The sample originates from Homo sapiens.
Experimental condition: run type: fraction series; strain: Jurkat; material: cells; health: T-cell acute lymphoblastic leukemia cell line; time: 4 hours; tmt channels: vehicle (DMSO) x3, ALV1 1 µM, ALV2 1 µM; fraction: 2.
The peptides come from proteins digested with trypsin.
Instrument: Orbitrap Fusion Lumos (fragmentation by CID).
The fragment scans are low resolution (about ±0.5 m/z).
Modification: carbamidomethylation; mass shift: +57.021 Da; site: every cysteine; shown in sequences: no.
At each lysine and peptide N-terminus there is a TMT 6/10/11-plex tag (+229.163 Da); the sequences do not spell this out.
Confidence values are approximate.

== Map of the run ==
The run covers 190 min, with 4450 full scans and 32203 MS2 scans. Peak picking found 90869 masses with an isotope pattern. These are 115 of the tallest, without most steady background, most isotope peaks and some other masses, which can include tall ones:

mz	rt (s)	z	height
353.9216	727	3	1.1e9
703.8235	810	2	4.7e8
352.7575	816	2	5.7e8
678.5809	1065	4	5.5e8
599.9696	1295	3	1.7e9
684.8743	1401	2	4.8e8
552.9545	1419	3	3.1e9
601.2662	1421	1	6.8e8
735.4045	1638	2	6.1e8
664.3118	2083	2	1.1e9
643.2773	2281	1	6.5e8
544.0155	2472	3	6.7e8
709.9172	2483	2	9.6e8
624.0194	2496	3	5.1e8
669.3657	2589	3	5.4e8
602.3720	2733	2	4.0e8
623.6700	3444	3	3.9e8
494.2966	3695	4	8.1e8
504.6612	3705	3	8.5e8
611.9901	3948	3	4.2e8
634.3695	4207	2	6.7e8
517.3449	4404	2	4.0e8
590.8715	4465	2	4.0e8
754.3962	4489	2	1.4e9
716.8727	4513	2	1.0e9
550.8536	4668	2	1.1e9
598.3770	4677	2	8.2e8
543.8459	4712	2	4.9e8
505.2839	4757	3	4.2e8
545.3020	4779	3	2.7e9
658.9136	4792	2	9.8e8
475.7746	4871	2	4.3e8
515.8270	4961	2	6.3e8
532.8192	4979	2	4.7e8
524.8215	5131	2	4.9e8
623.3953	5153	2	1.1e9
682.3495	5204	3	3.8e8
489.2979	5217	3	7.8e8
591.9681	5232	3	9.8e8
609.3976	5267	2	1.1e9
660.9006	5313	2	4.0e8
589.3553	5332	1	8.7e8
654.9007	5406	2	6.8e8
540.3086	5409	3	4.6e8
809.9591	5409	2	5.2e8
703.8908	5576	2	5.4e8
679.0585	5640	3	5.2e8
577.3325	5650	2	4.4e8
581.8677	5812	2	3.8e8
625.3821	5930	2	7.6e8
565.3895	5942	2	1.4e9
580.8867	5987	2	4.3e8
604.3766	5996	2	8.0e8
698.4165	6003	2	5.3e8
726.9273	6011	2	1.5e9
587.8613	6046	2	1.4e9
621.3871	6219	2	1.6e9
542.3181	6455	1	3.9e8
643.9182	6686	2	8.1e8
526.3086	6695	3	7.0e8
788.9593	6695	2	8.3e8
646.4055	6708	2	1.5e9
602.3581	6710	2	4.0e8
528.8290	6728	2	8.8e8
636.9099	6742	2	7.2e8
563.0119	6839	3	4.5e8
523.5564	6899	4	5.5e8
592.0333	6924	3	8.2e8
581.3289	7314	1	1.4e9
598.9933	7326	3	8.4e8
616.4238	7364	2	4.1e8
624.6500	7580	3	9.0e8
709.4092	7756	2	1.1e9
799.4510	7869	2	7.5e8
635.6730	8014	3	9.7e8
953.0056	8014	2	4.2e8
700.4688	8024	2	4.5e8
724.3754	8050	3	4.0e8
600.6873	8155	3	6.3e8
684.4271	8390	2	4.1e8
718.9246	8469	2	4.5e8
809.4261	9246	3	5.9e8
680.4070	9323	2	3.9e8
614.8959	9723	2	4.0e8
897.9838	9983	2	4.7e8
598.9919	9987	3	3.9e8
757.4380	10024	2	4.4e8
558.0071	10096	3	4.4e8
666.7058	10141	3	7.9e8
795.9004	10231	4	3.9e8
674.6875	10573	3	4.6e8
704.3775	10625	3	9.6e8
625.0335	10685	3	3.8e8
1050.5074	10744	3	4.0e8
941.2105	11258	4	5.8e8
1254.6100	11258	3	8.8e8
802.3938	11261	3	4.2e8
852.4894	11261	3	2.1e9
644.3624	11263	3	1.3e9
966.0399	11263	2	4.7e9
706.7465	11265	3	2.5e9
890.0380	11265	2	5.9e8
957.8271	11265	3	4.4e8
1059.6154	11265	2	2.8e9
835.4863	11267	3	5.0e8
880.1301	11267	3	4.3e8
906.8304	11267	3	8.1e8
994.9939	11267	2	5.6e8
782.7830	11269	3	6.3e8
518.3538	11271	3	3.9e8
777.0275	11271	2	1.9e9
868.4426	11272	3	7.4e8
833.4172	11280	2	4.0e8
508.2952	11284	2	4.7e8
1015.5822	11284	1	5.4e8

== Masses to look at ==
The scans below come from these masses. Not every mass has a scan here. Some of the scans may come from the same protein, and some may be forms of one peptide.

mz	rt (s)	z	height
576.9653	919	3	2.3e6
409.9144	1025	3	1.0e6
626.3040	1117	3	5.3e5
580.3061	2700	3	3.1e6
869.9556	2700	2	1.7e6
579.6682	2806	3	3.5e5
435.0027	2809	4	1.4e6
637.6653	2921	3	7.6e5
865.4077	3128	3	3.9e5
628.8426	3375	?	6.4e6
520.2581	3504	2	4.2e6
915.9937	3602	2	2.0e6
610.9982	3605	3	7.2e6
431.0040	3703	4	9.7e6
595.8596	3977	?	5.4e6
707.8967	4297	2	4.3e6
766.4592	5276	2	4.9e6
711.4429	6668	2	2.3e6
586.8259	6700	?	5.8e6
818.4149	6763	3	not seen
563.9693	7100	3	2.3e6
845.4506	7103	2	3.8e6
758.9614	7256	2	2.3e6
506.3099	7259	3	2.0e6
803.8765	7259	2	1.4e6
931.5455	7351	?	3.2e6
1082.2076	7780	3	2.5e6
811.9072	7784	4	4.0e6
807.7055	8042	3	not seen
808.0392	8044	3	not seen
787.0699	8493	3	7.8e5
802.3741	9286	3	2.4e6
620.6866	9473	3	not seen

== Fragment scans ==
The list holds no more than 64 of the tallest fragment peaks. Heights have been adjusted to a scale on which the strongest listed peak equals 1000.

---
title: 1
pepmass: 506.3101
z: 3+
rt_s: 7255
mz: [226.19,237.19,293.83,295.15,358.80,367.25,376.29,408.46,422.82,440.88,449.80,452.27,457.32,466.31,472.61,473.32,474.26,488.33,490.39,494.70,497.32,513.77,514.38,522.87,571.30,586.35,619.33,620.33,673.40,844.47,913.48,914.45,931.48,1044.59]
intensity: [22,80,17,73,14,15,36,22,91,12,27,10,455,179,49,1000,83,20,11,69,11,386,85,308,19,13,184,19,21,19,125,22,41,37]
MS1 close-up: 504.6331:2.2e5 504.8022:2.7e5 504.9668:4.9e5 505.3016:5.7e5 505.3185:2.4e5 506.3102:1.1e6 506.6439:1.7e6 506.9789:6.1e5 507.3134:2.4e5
Proposed peptide: EIFPQSLPK, 0.99
Peak labels:
m/z 473.32: y2
m/z 457.32: b6-H2O(2+)
m/z 513.77: b7-H2O(2+)
m/z 522.87: b7(2+)
m/z 619.33: b3
m/z 466.31: b6(2+)
m/z 913.48: b6-H2O
m/z 422.82: b5(2+)
m/z 474.26: y2+i
m/z 237.19: y2(2+)
m/z 931.48: b6
m/z 1044.59: b7
m/z 376.29: y1
m/z 449.80: y6(2+)
m/z 673.40: y4
m/z 844.47: b5
m/z 620.33: b3+i

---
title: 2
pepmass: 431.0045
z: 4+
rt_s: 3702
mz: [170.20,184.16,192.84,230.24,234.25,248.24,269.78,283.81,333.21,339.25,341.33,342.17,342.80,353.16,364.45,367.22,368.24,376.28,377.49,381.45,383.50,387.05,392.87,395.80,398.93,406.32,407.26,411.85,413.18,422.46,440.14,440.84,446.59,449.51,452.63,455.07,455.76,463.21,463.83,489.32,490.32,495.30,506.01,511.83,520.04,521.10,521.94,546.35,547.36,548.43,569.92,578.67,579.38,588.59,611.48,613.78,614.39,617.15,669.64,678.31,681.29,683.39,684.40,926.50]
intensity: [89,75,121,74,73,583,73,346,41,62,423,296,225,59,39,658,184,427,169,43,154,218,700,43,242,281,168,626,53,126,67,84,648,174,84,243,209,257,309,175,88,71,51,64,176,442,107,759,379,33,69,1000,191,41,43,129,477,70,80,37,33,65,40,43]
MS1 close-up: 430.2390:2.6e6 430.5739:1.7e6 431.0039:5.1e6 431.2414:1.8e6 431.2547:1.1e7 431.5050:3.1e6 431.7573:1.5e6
Proposed peptide: HQADMLLHGIK, 0.99
Peak labels:
m/z 578.67: y8(2+)
m/z 546.35: y3
m/z 392.87: b8(3+)
m/z 367.22: b1
m/z 411.85: b9(3+)
m/z 248.24: b2(2+)
m/z 521.10: y7(2+)
m/z 376.28: y1
m/z 341.33: b4(2+)
m/z 283.81: b3(2+)
m/z 463.21: b6(2+)
m/z 398.93: y5(2+)
m/z 455.76: y6(2+)
m/z 579.38: b8-H2O(2+)
m/z 368.24: b1+i
m/z 520.04: b7(2+)
m/z 489.32: y2
m/z 449.51: b10(3+)
m/z 613.78: y9(2+)
m/z 452.63: y10(3+)
m/z 184.16: b1(2+)
m/z 495.30: b2
m/z 617.15: b9(2+)
m/z 683.39: y4
m/z 339.25: a1
m/z 588.59: b8(2+)
m/z 681.29: b4

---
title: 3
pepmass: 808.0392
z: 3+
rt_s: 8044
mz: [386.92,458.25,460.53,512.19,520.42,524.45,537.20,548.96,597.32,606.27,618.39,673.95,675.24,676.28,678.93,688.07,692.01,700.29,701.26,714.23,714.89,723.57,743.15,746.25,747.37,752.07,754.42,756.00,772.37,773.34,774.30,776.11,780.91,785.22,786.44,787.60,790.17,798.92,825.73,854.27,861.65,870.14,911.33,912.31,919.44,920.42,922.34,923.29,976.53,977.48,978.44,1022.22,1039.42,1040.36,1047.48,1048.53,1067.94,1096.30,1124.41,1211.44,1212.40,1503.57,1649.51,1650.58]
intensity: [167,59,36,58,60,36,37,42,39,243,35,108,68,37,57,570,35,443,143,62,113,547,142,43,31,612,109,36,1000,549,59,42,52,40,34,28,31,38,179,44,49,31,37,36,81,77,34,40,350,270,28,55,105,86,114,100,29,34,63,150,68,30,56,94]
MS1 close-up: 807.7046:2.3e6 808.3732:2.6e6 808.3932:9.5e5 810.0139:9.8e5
Proposed peptide: CM[Oxidation]YPGGQGDYAGFPGCGLLR selected as M+1, 0.99
Peak labels:
m/z 772.37: y7
m/z 752.07: b12(2+)
m/z 688.07: b10(2+)
m/z 773.34: y7+i
m/z 723.57: b11(2+)
m/z 700.29: b3
m/z 976.53: y9
m/z 977.48: y9+i
m/z 606.27: y11(2+) or b9(2+)
m/z 825.73: b13(2+)
m/z 386.92: y7(2+)
m/z 1211.44: b9
m/z 701.26: b3+i
m/z 743.15: b12-H2O(2+) or b12-NH3(2+)
m/z 1047.48: y10
m/z 754.42: y7-H2O
m/z 1039.42: b7
m/z 1040.36: b7+i
m/z 919.44: y8
m/z 1212.40: b9+i
m/z 675.24: y6
m/z 714.23: b11-H2O(2+)
m/z 458.25: y4
m/z 678.93: b10-H2O(2+)
m/z 861.65: y17(2+)
m/z 854.27: b5
m/z 537.20: b2
m/z 676.28: y6+i
m/z 911.33: b6
m/z 524.45: y10(2+)
m/z 756.00: y14(2+)
m/z 618.39: y5
m/z 692.01: y13(2+)
m/z 1096.30: b8

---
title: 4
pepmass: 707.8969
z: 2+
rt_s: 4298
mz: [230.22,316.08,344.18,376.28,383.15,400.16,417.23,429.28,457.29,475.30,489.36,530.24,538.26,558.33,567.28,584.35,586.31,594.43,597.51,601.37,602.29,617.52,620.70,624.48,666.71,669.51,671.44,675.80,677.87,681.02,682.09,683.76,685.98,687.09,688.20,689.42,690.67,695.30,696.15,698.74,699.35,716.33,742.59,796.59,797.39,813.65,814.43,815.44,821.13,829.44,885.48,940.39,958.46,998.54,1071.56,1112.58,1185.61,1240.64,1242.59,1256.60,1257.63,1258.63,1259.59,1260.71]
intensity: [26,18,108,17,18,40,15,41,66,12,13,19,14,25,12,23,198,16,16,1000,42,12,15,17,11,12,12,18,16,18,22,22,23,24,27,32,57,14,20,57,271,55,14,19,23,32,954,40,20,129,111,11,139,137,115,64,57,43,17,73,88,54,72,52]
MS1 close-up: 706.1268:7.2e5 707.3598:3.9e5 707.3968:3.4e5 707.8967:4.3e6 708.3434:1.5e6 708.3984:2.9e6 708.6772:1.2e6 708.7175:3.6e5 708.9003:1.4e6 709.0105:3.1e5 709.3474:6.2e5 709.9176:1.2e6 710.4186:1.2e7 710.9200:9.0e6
Proposed peptide: NLEIDALNQR, 0.99
Peak labels:
m/z 601.37: y5
m/z 814.43: b5
m/z 586.31: b3
m/z 958.46: y8
m/z 998.54: b7
m/z 829.44: y7
m/z 1071.56: y9
m/z 885.48: b6
m/z 344.18: b1
m/z 457.29: b2
m/z 1112.58: b8
m/z 716.33: y6
m/z 1240.64: b9
m/z 602.29: y5+i
m/z 429.28: a2
m/z 815.44: b5+i
m/z 400.16: y3-NH3
m/z 558.33: a3
m/z 584.35: y5-NH3
m/z 797.39: b5-NH3
m/z 530.24: y4
m/z 417.23: y3

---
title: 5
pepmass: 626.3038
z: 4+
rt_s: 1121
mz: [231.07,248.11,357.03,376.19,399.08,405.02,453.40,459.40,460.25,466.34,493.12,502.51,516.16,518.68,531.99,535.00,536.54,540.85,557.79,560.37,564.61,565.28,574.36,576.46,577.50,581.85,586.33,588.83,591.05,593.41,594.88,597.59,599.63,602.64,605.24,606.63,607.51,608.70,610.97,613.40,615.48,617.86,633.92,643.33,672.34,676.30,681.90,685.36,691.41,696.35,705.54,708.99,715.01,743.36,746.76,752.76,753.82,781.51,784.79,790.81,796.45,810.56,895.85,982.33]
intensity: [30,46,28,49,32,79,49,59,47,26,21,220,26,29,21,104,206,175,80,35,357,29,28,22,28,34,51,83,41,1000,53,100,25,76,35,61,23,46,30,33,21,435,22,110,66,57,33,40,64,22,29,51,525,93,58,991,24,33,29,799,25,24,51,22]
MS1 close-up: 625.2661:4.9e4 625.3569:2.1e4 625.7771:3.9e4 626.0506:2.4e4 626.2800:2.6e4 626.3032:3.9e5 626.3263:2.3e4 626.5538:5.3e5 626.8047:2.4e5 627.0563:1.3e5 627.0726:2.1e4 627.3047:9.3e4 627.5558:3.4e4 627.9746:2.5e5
Proposed peptide: none found

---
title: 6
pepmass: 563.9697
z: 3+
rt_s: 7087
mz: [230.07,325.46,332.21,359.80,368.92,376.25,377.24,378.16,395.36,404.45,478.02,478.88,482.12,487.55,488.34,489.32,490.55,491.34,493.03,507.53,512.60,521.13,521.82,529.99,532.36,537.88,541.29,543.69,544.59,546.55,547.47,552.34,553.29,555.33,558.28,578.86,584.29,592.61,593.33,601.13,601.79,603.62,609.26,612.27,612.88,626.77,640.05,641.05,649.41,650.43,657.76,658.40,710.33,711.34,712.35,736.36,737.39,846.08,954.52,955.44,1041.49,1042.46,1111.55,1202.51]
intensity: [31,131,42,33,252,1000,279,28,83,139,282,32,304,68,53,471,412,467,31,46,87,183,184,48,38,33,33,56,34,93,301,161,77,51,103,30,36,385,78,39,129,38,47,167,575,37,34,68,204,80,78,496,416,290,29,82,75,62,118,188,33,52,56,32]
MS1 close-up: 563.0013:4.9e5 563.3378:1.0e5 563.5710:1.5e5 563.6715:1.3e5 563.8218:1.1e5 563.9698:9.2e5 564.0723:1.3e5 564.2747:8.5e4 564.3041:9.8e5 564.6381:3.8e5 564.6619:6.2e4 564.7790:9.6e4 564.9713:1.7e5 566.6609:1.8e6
Proposed peptide: TDYTPFSCLK, 0.99
Peak labels:
m/z 376.25: y1
m/z 489.32: y2
m/z 710.33: b4
m/z 478.02: b6(2+)
m/z 377.24: y1+i
m/z 368.92: y4(2+)
m/z 649.41: y3
m/z 521.13: b7(2+)
m/z 404.45: b5(2+)
m/z 325.46: y3(2+)
m/z 954.52: b6
m/z 558.28: p-H2O(3+)
m/z 395.36: b5-H2O(2+)
m/z 736.36: y4
m/z 650.43: y3+i
m/z 657.76: b9(2+)
m/z 609.26: b3
m/z 532.36: y7-H2O(2+)
m/z 1041.49: b7
m/z 541.29: y7(2+)

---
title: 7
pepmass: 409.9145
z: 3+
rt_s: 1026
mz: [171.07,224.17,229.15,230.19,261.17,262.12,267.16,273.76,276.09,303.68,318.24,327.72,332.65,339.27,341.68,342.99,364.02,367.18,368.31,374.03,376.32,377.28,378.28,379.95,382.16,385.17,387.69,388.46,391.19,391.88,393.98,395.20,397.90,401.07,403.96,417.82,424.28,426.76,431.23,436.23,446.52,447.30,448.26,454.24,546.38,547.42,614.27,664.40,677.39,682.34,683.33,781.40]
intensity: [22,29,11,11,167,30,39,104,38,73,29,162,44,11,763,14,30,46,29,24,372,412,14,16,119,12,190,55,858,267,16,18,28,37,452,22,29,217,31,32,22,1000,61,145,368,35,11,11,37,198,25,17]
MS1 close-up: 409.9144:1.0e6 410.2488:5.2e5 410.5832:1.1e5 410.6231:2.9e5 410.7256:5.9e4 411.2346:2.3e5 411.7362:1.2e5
Proposed peptide: HSPMVAK, 0.99
Peak labels:
m/z 447.30: y2
m/z 391.19: b5(2+)
m/z 341.68: b4(2+)
m/z 403.96: p-H2O(3+)
m/z 376.32: y1
m/z 546.38: y3
m/z 426.76: b6(2+)
m/z 682.34: b4
m/z 387.69: y5(2+)
m/z 454.24: b2
m/z 382.16: b5-H2O(2+)
m/z 273.76: y3(2+)
m/z 448.26: y2+i
m/z 367.18: b1
m/z 332.65: b4-H2O(2+)
m/z 677.39: y4
m/z 547.42: y3+i
m/z 436.23: b2-H2O
m/z 431.23: y6(2+)
m/z 224.17: y2(2+)
m/z 683.33: b4+i
m/z 781.40: b5

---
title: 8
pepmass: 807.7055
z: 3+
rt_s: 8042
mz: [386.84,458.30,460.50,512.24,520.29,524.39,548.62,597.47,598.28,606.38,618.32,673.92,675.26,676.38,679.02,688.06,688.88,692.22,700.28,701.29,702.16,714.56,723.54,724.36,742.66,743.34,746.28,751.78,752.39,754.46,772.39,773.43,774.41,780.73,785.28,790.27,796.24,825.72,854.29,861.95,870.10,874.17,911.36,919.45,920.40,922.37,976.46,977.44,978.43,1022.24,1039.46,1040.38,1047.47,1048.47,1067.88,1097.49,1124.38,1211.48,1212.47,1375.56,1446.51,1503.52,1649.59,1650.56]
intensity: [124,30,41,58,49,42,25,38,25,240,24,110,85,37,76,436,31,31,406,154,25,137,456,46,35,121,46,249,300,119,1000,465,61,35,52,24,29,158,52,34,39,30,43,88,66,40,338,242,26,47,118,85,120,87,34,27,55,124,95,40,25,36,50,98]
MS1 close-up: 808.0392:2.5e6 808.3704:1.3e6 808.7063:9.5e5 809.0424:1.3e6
Proposed peptide: CM[Oxidation]YPGGQGDYAGFPGCGLLR, 0.99
Peak labels:
m/z 772.39: y7
m/z 773.43: y7+i
m/z 723.54: b11(2+)
m/z 688.06: b10(2+)
m/z 700.28: b3
m/z 976.46: y9
m/z 751.78: b12(2+)
m/z 977.44: y9+i
m/z 825.72: b13(2+)
m/z 701.29: b3+i
m/z 714.56: b11-H2O(2+)
m/z 386.84: y7(2+)
m/z 1211.48: b9
m/z 1047.47: y10
m/z 754.46: y7-H2O
m/z 1039.46: b7
m/z 1212.47: b9+i
m/z 919.45: y8
m/z 1048.47: y10+i
m/z 1040.38: b7+i
m/z 675.26: y6
m/z 920.40: y8+i
m/z 854.29: b5
m/z 1649.59: b13
m/z 911.36: b6
m/z 524.39: y10(2+)
m/z 676.38: y6+i
m/z 458.30: y4
m/z 618.32: y5

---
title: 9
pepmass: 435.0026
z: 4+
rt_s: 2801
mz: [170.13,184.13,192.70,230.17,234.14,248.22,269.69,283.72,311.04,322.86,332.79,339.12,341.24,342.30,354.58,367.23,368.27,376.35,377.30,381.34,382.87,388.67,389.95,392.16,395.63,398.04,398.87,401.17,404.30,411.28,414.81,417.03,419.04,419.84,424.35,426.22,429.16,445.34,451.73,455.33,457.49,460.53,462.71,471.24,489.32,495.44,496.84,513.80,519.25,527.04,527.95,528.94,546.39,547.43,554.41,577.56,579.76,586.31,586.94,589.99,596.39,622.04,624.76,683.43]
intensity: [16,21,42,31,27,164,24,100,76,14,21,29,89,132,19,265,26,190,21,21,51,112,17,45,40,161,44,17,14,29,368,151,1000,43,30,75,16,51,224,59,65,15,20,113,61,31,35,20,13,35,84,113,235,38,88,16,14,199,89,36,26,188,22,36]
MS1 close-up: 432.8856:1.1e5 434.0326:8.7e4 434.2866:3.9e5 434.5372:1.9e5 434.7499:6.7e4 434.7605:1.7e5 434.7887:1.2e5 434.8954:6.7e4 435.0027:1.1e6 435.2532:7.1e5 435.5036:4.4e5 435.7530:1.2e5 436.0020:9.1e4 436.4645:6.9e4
Compared with scan 2, the neutral mass is about 15.99 Da heavier. Shared peaks include scan 2's b2(2+), b3(2+), b4(2+), y1, y2, y3, y4 and y6(2+). Shifted by that mass, divided by the ion's charge: that scan's b7(2+) to 527.95, b8(2+) to 596.39, b8(3+) to 398.04, b9(3+) to 417.03, y7(2+) to 528.94.
Proposed peptide: HQADM[Oxidation]LLHGIK, 0.99
Peak labels:
m/z 414.81: b5(2+)
m/z 367.23: b1
m/z 546.39: y3
m/z 586.31: y8(2+)
m/z 376.35: y1
m/z 622.04: y9(2+)
m/z 248.22: b2(2+)
m/z 398.04: b8(3+)
m/z 417.03: b9(3+)
m/z 342.30: y4(2+)
m/z 528.94: y7(2+)
m/z 471.24: b6(2+) or y2-H2O
m/z 283.72: b3(2+)
m/z 341.24: b4(2+)
m/z 527.95: b7(2+)
m/z 489.32: y2
m/z 455.33: y6(2+)
m/z 547.43: y3+i
m/z 683.43: y4
m/z 495.44: b2
m/z 596.39: b8(2+)
m/z 368.27: b1+i
m/z 377.30: y1+i

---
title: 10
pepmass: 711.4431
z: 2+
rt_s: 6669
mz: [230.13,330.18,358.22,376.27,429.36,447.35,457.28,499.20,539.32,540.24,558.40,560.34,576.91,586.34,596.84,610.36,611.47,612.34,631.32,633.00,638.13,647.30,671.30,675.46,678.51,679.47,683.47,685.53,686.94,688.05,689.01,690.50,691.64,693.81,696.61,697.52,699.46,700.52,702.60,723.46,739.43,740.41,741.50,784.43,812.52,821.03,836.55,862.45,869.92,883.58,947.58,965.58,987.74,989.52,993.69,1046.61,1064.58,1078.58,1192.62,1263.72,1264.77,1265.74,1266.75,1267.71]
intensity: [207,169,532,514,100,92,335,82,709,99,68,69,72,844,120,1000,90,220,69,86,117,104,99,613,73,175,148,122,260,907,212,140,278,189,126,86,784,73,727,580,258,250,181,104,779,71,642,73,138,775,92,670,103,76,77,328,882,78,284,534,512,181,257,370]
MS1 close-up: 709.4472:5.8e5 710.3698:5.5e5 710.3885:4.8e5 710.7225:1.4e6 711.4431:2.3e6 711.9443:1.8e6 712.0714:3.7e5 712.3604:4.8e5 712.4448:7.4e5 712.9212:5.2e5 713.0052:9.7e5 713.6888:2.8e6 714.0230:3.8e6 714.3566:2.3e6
Proposed peptide: QVELLAYK, 0.99
Peak labels:
m/z 610.36: y3
m/z 1064.58: y7
m/z 586.34: b3
m/z 699.46: b4
m/z 812.52: b5
m/z 883.58: b6
m/z 702.60: p-H2O(2+)
m/z 539.32: y2
m/z 965.58: y6
m/z 836.55: y5
m/z 723.46: y4
m/z 358.22: b1
m/z 376.27: y1
m/z 457.28: b2
m/z 1046.61: b7
m/z 330.18: a1
m/z 429.36: a2
m/z 540.24: y2+i
m/z 947.58: y6-H2O
m/z 611.47: y3+i
m/z 700.52: b4+i
m/z 558.40: a3

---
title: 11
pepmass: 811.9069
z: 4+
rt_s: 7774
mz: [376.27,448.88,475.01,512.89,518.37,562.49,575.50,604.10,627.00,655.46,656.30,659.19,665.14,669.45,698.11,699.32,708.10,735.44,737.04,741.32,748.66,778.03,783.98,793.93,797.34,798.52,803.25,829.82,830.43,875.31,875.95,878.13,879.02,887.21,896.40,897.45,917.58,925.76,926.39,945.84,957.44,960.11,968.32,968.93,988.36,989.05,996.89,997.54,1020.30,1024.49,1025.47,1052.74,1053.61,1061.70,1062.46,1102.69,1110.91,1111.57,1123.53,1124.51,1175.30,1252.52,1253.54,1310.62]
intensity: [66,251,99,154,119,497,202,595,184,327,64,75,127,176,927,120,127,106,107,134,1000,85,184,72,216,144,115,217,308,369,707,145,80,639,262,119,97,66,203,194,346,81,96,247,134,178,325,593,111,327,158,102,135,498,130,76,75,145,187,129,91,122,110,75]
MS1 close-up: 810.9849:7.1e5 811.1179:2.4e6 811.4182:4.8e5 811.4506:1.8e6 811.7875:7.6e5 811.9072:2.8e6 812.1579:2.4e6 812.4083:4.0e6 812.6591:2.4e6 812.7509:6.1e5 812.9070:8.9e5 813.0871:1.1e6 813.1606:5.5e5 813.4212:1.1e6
Proposed peptide: FMCEVQVEGYNYTGMGNSTNKK, 0.99
Peak labels:
m/z 748.66: y10(2+)
m/z 698.11: y9(2+)
m/z 887.21: y12(2+)
m/z 604.10: y7(2+)
m/z 1061.70: y15(2+)
m/z 562.49: b7(2+)
m/z 875.31: b12(2+)
m/z 655.46: b9(2+)
m/z 1024.49: b6
m/z 996.89: y14(2+)
m/z 830.43: y11(2+)
m/z 896.40: b5
m/z 968.93: y13(2+)
m/z 797.34: b4
m/z 926.39: b13(2+)
m/z 575.50: y6(2+)
m/z 1123.53: b7
m/z 783.98: y17(3+)
m/z 669.45: y8(2+)
m/z 1025.47: b6+i
m/z 1111.57: y16(2+)
m/z 798.52: b4+i
m/z 741.32: y16(3+)
m/z 1124.51: b7+i
m/z 665.14: y14(3+)
m/z 1252.52: b8
m/z 518.37: y5(2+)
m/z 897.45: b5+i
m/z 1020.30: b15(2+)
m/z 1253.54: b8+i
m/z 475.01: y4(2+)
m/z 1175.30: y17(2+)
m/z 659.19: y14-H2O(3+)
m/z 793.93: b11(2+)
m/z 376.27: y1

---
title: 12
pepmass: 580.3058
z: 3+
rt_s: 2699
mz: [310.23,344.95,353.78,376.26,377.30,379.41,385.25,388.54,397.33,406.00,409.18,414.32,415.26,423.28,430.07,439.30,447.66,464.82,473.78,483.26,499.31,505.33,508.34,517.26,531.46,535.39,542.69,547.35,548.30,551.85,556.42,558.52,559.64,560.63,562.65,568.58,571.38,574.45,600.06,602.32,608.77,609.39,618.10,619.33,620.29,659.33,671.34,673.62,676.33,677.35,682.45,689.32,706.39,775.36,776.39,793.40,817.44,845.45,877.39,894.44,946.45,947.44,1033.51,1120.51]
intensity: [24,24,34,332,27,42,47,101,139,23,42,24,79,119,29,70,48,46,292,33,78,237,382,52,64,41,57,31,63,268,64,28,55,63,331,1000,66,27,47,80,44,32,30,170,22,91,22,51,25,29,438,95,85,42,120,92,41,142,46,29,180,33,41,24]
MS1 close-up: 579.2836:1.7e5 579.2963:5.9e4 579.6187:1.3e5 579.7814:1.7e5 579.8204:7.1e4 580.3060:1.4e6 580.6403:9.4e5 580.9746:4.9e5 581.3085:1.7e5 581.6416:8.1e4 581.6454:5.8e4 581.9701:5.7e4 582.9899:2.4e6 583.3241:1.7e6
Proposed peptide: TVNDWTSSNEK, 0.99
Peak labels:
m/z 682.45: b10(2+)
m/z 508.34: b7-H2O(2+)
m/z 376.26: y1
m/z 473.78: b6(2+)
m/z 551.85: b8-H2O(2+)
m/z 505.33: y2
m/z 946.45: b6
m/z 619.33: y3
m/z 845.45: b5
m/z 397.33: y5(2+)
m/z 776.39: y5-NH3
m/z 423.28: b5(2+)
m/z 689.32: y4-NH3
m/z 793.40: y5
m/z 659.33: b4
m/z 706.39: y4
m/z 602.32: y3-NH3
m/z 517.26: b7(2+)
m/z 775.36: y5-H2O
m/z 1033.51: b7
m/z 947.44: b6+i
m/z 894.44: y6
m/z 377.30: y1+i
m/z 1120.51: b8
m/z 620.29: y3+i

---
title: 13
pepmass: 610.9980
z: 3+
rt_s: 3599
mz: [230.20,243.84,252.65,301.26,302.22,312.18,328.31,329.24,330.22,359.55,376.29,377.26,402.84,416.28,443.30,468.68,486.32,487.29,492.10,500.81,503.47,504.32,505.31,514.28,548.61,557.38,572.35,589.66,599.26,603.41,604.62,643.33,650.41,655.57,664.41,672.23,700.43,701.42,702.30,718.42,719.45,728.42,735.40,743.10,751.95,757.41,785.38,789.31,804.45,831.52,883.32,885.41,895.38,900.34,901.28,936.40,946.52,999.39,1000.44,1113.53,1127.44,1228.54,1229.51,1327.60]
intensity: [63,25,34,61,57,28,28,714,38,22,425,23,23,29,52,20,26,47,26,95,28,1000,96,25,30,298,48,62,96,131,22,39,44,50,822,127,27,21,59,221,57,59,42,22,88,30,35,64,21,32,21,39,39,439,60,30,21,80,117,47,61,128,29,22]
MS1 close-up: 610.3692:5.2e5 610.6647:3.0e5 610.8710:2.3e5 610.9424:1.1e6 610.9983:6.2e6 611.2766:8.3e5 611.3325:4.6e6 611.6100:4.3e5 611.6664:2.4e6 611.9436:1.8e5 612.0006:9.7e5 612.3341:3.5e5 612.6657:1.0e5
Proposed peptide: VPGCNQDLDVQK, 0.99
Peak labels:
m/z 504.32: y2
m/z 664.41: b10(2+)
m/z 329.24: b1
m/z 376.29: y1
m/z 557.38: b8(2+)
m/z 718.42: y4
m/z 603.41: y3
m/z 1228.54: b9
m/z 1000.44: b7
m/z 505.31: y2+i
m/z 500.81: b7(2+)
m/z 751.95: y11(2+)
m/z 301.26: a1
m/z 728.42: b11(2+)
m/z 443.30: b6(2+)
m/z 1113.53: b8
m/z 487.29: y2-NH3
m/z 885.41: b6
m/z 643.33: b4
m/z 252.65: y2(2+)
m/z 831.52: y5
m/z 757.41: b5
m/z 416.28: y5(2+)
m/z 1229.51: b9+i
m/z 700.43: y4-H2O
m/z 486.32: y2-H2O
m/z 377.26: y1+i
m/z 1327.60: b10
m/z 946.52: y6

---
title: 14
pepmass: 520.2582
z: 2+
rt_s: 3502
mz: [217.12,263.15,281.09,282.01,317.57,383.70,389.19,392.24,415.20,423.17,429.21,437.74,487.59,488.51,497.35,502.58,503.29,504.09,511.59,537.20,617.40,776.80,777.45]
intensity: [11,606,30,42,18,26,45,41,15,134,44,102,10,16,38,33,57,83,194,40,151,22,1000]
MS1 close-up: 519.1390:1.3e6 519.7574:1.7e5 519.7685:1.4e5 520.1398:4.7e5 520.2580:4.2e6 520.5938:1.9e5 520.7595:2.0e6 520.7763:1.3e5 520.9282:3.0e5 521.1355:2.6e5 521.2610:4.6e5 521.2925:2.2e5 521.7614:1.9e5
Proposed peptide: SSVNCPF, 0.98
Peak labels:
m/z 777.45: b5
m/z 263.15: y2
m/z 511.59: p-H2O(2+)
m/z 617.40: b4
m/z 423.17: y3
m/z 503.29: b3
m/z 537.20: y4

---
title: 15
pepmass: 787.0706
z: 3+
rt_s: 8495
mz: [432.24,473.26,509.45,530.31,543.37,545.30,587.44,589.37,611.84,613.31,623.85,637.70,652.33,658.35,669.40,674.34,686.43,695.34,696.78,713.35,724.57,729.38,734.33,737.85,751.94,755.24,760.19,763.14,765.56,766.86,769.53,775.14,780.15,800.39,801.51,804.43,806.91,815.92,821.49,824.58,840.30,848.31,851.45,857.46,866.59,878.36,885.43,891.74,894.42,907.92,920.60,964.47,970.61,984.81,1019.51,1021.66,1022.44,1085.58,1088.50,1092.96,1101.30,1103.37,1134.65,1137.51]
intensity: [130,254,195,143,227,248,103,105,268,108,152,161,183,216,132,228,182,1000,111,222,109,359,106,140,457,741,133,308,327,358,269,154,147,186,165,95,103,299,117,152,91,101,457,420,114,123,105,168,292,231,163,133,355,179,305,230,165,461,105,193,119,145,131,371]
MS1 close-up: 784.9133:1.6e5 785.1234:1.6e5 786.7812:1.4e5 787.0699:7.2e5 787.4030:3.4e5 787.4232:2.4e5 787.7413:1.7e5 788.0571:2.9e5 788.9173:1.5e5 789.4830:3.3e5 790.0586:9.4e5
Proposed peptide: MYQLEQDHDLQAILQER, 0.99
Peak labels:
m/z 695.34: b9(2+)
m/z 1085.58: y9
m/z 851.45: b12(2+)
m/z 751.94: b10(2+)
m/z 857.46: y7
m/z 1137.51: b7
m/z 729.38: y6
m/z 970.61: y8
m/z 1019.51: b15-H2O(2+)
m/z 815.92: b11(2+)
m/z 894.42: b5
m/z 611.84: y10(2+)
m/z 545.30: y4
m/z 907.92: b13(2+)
m/z 543.37: y9(2+)
m/z 658.35: y5
m/z 1092.96: b16(2+)
m/z 652.33: b3
m/z 637.70: b8(2+)
m/z 964.47: b14(2+)
m/z 669.40: y11(2+)
m/z 432.24: y3

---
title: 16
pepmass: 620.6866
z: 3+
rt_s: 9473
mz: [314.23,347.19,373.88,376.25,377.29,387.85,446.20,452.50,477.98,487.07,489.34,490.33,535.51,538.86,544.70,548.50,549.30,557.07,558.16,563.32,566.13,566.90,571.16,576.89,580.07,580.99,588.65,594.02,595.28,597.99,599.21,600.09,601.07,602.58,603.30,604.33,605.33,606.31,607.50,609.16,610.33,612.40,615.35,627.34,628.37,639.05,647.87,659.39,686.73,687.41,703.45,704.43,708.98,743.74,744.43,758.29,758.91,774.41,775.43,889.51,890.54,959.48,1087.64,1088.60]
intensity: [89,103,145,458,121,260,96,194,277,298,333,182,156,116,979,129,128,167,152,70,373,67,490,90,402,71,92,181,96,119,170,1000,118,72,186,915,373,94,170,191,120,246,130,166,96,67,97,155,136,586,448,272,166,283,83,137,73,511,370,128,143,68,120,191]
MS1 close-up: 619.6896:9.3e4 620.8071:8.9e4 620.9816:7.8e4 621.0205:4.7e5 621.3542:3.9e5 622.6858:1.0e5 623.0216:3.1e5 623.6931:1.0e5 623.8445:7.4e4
Proposed peptide: unidentified

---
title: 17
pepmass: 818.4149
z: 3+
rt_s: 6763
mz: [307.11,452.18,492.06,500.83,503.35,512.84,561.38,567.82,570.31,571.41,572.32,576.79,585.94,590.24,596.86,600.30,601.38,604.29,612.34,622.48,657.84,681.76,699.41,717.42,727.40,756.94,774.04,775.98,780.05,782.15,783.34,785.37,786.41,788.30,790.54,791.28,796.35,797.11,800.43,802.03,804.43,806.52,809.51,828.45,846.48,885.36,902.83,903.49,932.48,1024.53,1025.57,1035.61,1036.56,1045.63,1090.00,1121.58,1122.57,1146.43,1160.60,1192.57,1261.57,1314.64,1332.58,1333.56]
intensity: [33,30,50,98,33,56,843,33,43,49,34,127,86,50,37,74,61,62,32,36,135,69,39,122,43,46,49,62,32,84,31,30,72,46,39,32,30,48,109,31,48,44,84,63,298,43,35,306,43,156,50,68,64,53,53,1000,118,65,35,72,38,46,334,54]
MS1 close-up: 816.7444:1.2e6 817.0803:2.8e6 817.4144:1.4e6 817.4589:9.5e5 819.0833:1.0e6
Proposed peptide: CLTLEGPCTAPPVTHWAASR, 0.99
Peak labels:
m/z 1121.58: y10
m/z 561.38: y10(2+)
m/z 1332.58: b10
m/z 903.49: b6
m/z 846.48: b5
m/z 1024.53: y9
m/z 657.84: b10-H2O(2+)
m/z 717.42: b4
m/z 1122.57: y10+i
m/z 500.83: b7(2+)
m/z 1192.57: y11
m/z 775.98: y14(2+)
m/z 604.29: b3
m/z 512.84: y9(2+)
m/z 1333.56: b10+i
m/z 590.24: y5
m/z 1314.64: b10-H2O
m/z 932.48: b15(2+)
m/z 699.41: b4-H2O
m/z 1261.57: b9
m/z 596.86: y11(2+)
m/z 1160.60: b8
m/z 503.35: b2

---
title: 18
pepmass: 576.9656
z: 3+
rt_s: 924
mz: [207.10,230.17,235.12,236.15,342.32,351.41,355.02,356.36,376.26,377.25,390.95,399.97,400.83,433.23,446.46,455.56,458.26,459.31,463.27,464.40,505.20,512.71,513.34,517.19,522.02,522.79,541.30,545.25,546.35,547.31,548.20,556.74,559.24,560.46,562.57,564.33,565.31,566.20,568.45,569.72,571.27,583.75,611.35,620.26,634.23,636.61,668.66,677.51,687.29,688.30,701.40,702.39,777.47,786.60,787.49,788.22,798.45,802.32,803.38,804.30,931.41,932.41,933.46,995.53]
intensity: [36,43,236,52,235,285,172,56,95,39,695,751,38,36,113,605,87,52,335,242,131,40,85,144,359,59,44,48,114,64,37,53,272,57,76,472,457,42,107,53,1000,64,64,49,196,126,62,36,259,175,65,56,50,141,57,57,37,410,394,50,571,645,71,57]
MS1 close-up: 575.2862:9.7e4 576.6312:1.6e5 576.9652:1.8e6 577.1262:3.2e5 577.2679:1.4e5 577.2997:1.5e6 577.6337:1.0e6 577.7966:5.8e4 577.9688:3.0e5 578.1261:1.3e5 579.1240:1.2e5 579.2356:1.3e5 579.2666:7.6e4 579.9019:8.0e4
Proposed peptide: IDNDDEPHTSK, 0.99
Peak labels:
m/z 571.27: p-H2O(3+)
m/z 399.97: y5(2+)
m/z 931.41: b6
m/z 564.33: y3
m/z 802.32: b5
m/z 522.02: y7(2+)
m/z 463.27: y2
m/z 351.41: y4(2+)
m/z 687.29: b4
m/z 634.23: b9(2+)
m/z 636.61: y9(2+)
m/z 546.35: y3-H2O
m/z 376.26: y1
m/z 458.26: b2
m/z 701.40: y4
m/z 798.45: y5
m/z 677.51: b10(2+)

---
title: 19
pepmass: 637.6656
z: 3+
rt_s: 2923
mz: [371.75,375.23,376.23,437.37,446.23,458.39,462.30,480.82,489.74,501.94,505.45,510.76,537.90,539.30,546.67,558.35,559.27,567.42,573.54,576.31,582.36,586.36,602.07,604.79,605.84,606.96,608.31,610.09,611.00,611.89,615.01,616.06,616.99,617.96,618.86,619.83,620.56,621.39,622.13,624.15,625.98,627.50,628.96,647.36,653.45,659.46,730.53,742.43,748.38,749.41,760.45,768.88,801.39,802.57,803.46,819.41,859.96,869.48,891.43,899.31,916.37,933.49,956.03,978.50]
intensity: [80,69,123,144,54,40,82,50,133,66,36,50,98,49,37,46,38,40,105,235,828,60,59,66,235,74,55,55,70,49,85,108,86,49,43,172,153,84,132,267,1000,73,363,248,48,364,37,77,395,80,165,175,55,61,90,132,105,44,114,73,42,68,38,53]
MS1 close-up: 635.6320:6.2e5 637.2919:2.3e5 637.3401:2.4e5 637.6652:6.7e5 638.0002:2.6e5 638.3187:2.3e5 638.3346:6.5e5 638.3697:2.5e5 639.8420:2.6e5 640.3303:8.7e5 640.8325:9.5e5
Proposed peptide: LNTTTMSNATANSSIR, 0.99
Peak labels:
m/z 582.36: b9(2+)
m/z 748.38: y7
m/z 659.46: b4 or b11-H2O(2+)
m/z 647.36: y6
m/z 576.31: y5
m/z 768.88: b13(2+)
m/z 760.45: b5
m/z 819.41: y8
m/z 891.43: b6
m/z 573.54: b9-H2O(2+)
m/z 859.96: b15-H2O(2+)
m/z 537.90: b8-H2O(2+)
m/z 803.46: b14-H2O(2+)
m/z 462.30: y4
m/z 749.41: y7+i
m/z 742.43: b5-H2O
m/z 375.23: y3
m/z 933.49: y9
m/z 801.39: y8-H2O
m/z 978.50: b7
m/z 510.76: y10(2+)
m/z 558.35: b3

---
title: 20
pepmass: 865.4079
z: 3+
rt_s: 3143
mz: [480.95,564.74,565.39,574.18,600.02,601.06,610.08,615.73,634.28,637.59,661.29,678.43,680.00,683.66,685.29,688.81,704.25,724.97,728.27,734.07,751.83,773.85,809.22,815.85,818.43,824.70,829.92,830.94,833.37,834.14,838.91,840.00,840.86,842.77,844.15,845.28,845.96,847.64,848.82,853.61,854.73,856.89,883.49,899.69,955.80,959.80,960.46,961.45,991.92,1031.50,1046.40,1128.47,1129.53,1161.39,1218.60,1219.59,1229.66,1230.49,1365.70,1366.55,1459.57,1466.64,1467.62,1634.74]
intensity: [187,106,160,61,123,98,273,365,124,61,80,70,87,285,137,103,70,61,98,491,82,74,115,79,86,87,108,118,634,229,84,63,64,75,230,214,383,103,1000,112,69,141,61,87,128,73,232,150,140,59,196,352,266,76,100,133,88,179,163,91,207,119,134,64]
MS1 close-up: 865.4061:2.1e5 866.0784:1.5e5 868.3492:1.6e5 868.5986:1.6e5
Proposed peptide: ETSSPGTDDVFTPAPSDSPSSQR, 0.90
Peak labels:
m/z 734.07: b12(2+)
m/z 615.73: y12(2+)
m/z 1128.47: y11
m/z 683.66: b11(2+)
m/z 1129.53: y11+i
m/z 960.46: y9
m/z 480.95: y9(2+)
m/z 1365.70: b11
m/z 961.45: y9+i
m/z 1467.62: b12+i
m/z 634.28: b4
m/z 1466.64: b12
m/z 853.61: y16(2+)
m/z 564.74: y11(2+)
m/z 688.81: y13(2+)
m/z 1218.60: b10
m/z 1366.55: b11+i
m/z 1229.66: y12
m/z 680.00: y13-H2O(2+)
m/z 661.29: y6
m/z 1634.74: b14
m/z 724.97: b12-H2O(2+)
m/z 574.18: y5
m/z 1031.50: y10

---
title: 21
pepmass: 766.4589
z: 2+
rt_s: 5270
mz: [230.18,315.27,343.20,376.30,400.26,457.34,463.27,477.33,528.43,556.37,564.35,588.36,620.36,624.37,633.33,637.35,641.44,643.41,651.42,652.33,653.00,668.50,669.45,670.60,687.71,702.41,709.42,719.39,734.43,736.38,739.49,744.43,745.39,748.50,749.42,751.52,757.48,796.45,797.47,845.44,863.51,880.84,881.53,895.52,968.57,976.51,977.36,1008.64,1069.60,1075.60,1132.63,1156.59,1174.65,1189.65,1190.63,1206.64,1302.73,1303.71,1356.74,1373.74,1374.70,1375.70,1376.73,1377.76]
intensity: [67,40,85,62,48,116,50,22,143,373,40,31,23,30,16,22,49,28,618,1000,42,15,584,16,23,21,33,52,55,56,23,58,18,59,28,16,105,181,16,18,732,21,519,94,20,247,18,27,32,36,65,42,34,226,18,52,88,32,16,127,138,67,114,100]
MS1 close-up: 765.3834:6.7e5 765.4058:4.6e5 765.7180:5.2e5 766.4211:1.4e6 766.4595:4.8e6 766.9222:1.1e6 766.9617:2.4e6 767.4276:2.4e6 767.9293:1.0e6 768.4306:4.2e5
Proposed peptide: LGGVLPDSTSK, 0.99
Peak labels:
m/z 863.51: y6
m/z 651.42: y4
m/z 669.45: b5
m/z 881.53: b7
m/z 556.37: b4
m/z 976.51: y7
m/z 1189.65: y10
m/z 528.43: a4
m/z 457.34: b3
m/z 757.48: p-H2O(2+)
m/z 343.20: b1
m/z 1132.63: y9
m/z 376.30: y1
m/z 463.27: y2
m/z 641.44: a5
m/z 400.26: b2
m/z 1156.59: b10
m/z 564.35: y3
m/z 315.27: a1
m/z 1075.60: y8
m/z 1069.60: b9
m/z 968.57: b8
m/z 977.36: y7+i
m/z 845.44: y6-H2O
m/z 1190.63: y10+i
m/z 633.33: y4-H2O
m/z 670.60: b5+i

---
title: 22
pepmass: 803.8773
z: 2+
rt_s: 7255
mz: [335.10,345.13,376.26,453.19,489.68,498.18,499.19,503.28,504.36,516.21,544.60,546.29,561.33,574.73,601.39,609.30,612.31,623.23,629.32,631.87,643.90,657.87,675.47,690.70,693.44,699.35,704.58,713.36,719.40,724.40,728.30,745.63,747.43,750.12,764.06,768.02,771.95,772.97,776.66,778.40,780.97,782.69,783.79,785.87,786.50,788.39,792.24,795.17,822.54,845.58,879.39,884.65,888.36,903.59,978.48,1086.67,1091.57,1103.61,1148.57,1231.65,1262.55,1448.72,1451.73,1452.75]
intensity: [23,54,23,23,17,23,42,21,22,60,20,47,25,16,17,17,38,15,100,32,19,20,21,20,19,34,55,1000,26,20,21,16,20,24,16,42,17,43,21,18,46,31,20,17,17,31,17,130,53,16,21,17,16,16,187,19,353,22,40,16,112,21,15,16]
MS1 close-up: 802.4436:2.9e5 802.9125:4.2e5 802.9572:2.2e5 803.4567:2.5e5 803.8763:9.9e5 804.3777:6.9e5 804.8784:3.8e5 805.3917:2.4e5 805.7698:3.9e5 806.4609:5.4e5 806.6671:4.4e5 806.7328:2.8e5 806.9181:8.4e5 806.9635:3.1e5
Proposed peptide: VETCCVIGNYY, 0.99
Peak labels:
m/z 1091.57: b7
m/z 978.48: b6
m/z 795.17: p-H2O(2+)
m/z 1262.55: b9
m/z 629.32: y5
m/z 516.21: y4
m/z 345.13: y2
m/z 499.19: y4-NH3
m/z 1148.57: b8
m/z 612.31: y5-NH3
m/z 719.40: b4
m/z 498.18: y4-H2O
m/z 728.30: y6
m/z 879.39: b5

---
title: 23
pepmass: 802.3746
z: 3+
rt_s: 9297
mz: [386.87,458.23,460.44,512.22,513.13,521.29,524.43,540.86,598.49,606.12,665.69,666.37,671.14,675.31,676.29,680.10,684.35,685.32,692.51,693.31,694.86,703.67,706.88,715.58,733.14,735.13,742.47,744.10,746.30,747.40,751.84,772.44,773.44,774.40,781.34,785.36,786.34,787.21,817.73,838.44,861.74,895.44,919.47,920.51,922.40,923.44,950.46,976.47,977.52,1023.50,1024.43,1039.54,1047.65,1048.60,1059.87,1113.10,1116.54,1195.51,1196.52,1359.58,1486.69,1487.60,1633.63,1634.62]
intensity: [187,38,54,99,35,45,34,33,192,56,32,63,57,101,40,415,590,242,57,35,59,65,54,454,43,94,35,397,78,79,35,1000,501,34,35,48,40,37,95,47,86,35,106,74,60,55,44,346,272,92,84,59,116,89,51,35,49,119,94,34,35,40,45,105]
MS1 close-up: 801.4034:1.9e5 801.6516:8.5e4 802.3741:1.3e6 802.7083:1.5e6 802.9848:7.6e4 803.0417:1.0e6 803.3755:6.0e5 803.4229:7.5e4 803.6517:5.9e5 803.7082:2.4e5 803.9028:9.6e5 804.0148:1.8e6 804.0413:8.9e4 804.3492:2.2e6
Against scan 8, this peptide measures about 15.99 Da lighter. Shared peaks include scan 8's y4, y6, y7, y7(2+), y8, y9, y10 and y10(2+). Shifted by that mass: that scan's b3 to 684.35, b5 to 838.44, b6 to 895.44, b7 to 1023.50, b9 to 1195.51.
Proposed peptide: CMYPGGQGDYAGFPGCGLLR, 0.99
Peak labels:
m/z 772.44: y7
m/z 684.35: b3
m/z 773.44: y7+i
m/z 715.58: b11(2+)
m/z 680.10: b10(2+)
m/z 744.10: b12(2+)
m/z 976.47: y9
m/z 977.52: y9+i
m/z 685.32: b3+i
m/z 598.49: b9(2+)
m/z 386.87: y7(2+)
m/z 1195.51: b9
m/z 1047.65: y10
m/z 919.47: y8
m/z 675.31: y6
m/z 512.22: b7(2+)
m/z 817.73: b13(2+)
m/z 1196.52: b9+i
m/z 1023.50: b7
m/z 1048.60: y10+i
m/z 861.74: y17(2+)
m/z 920.51: y8+i
m/z 666.37: b3-H2O
m/z 460.44: y8(2+)
m/z 838.44: b5
m/z 1633.63: b13
m/z 521.29: b2
m/z 1487.60: b12+i
m/z 676.29: y6+i
m/z 458.23: y4
m/z 781.34: b4
m/z 895.44: b6
m/z 1486.69: b12
m/z 524.43: y10(2+)

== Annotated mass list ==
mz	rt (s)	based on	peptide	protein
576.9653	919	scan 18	IDNDDEPHTSK	PPIP5K2
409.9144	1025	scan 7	HSPMVAK	RRM1
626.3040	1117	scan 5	unknown	-
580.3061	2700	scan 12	TVNDWTSSNEK	PCNT
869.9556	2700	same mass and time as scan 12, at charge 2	TVNDWTSSNEK	PCNT
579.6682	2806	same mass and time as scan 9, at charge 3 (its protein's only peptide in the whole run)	HQADM[Oxidation]LLHGIK	FAM118A (rests on one peptide)
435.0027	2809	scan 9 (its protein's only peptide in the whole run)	HQADM[Oxidation]LLHGIK	FAM118A (rests on one peptide)
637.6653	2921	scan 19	LNTTTMSNATANSSIR	PRC1
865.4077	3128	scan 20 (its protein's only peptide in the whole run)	ETSSPGTDDVFTPAPSDSPSSQR	SLC9A1 (rests on one peptide)
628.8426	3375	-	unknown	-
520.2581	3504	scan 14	SSVNCPF	DHX9 (or a close relative)
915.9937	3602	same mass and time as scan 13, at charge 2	VPGCNQDLDVQK	ACD
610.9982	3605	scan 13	VPGCNQDLDVQK	ACD
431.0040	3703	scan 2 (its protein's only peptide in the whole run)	HQADMLLHGIK	FAM118A (rests on one peptide)
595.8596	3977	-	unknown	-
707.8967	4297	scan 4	NLEIDALNQR	PCNT
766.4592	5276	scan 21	LGGVLPDSTSK	PCNT
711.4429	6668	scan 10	QVELLAYK	PCNT
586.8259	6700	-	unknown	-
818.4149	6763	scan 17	CLTLEGPCTAPPVTHWAASR	ACD
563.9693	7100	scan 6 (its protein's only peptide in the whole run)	TDYTPFSCLK	PRIM2 (rests on one peptide)
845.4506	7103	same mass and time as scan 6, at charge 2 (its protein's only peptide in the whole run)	TDYTPFSCLK	PRIM2 (rests on one peptide)
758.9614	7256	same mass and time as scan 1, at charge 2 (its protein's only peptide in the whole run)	EIFPQSLPK	PIK3CB (rests on one peptide)
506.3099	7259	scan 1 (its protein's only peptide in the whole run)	EIFPQSLPK	PIK3CB (rests on one peptide)
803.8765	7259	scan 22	VETCCVIGNYY	CDC23
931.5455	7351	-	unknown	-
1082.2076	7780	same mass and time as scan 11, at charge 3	FMCEVQVEGYNYTGMGNSTNKK	DHX9
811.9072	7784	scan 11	FMCEVQVEGYNYTGMGNSTNKK	DHX9
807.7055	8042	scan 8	CM[Oxidation]YPGGQGDYAGFPGCGLLR	PPIP5K2 (or a close relative)
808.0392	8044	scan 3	CM[Oxidation]YPGGQGDYAGFPGCGLLR selected as M+1	PPIP5K2 (or a close relative)
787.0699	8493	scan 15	MYQLEQDHDLQAILQER	DHX9
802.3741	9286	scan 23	CMYPGGQGDYAGFPGCGLLR	PPIP5K2 (or a close relative)
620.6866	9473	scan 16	unknown	-

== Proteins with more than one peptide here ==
- Scans 3, 8, 18 and 23: 2 peptides of Inositol hexakisphosphate and diphosphoinositol-pentakisphosphate kinase 2 (PPIP5K2, O43314). These scans cover residues 532-551 and 927-937 of its 1243 residues. 1 of the peptides could also come from a close relative.
- Scans 4, 10, 12 and 21: 4 peptides of Pericentrin (PCNT, O95613). These scans cover residues 1874-1883, 2563-2570, 3000-3010 and 3317-3327 of its 3336 residues.
- Scans 11, 14 and 15: 3 peptides of ATP-dependent RNA helicase A (DHX9, Q08211). These scans cover residues 34-55, 369-385 and 1025-1031 of its 1270 residues. 1 of the peptides could also come from a close relative.
- Scans 13 and 17: 2 peptides of Adrenocortical dysplasia protein homolog (ACD, Q96AP0). These scans cover residues 135-146 and 192-211 of its 458 residues.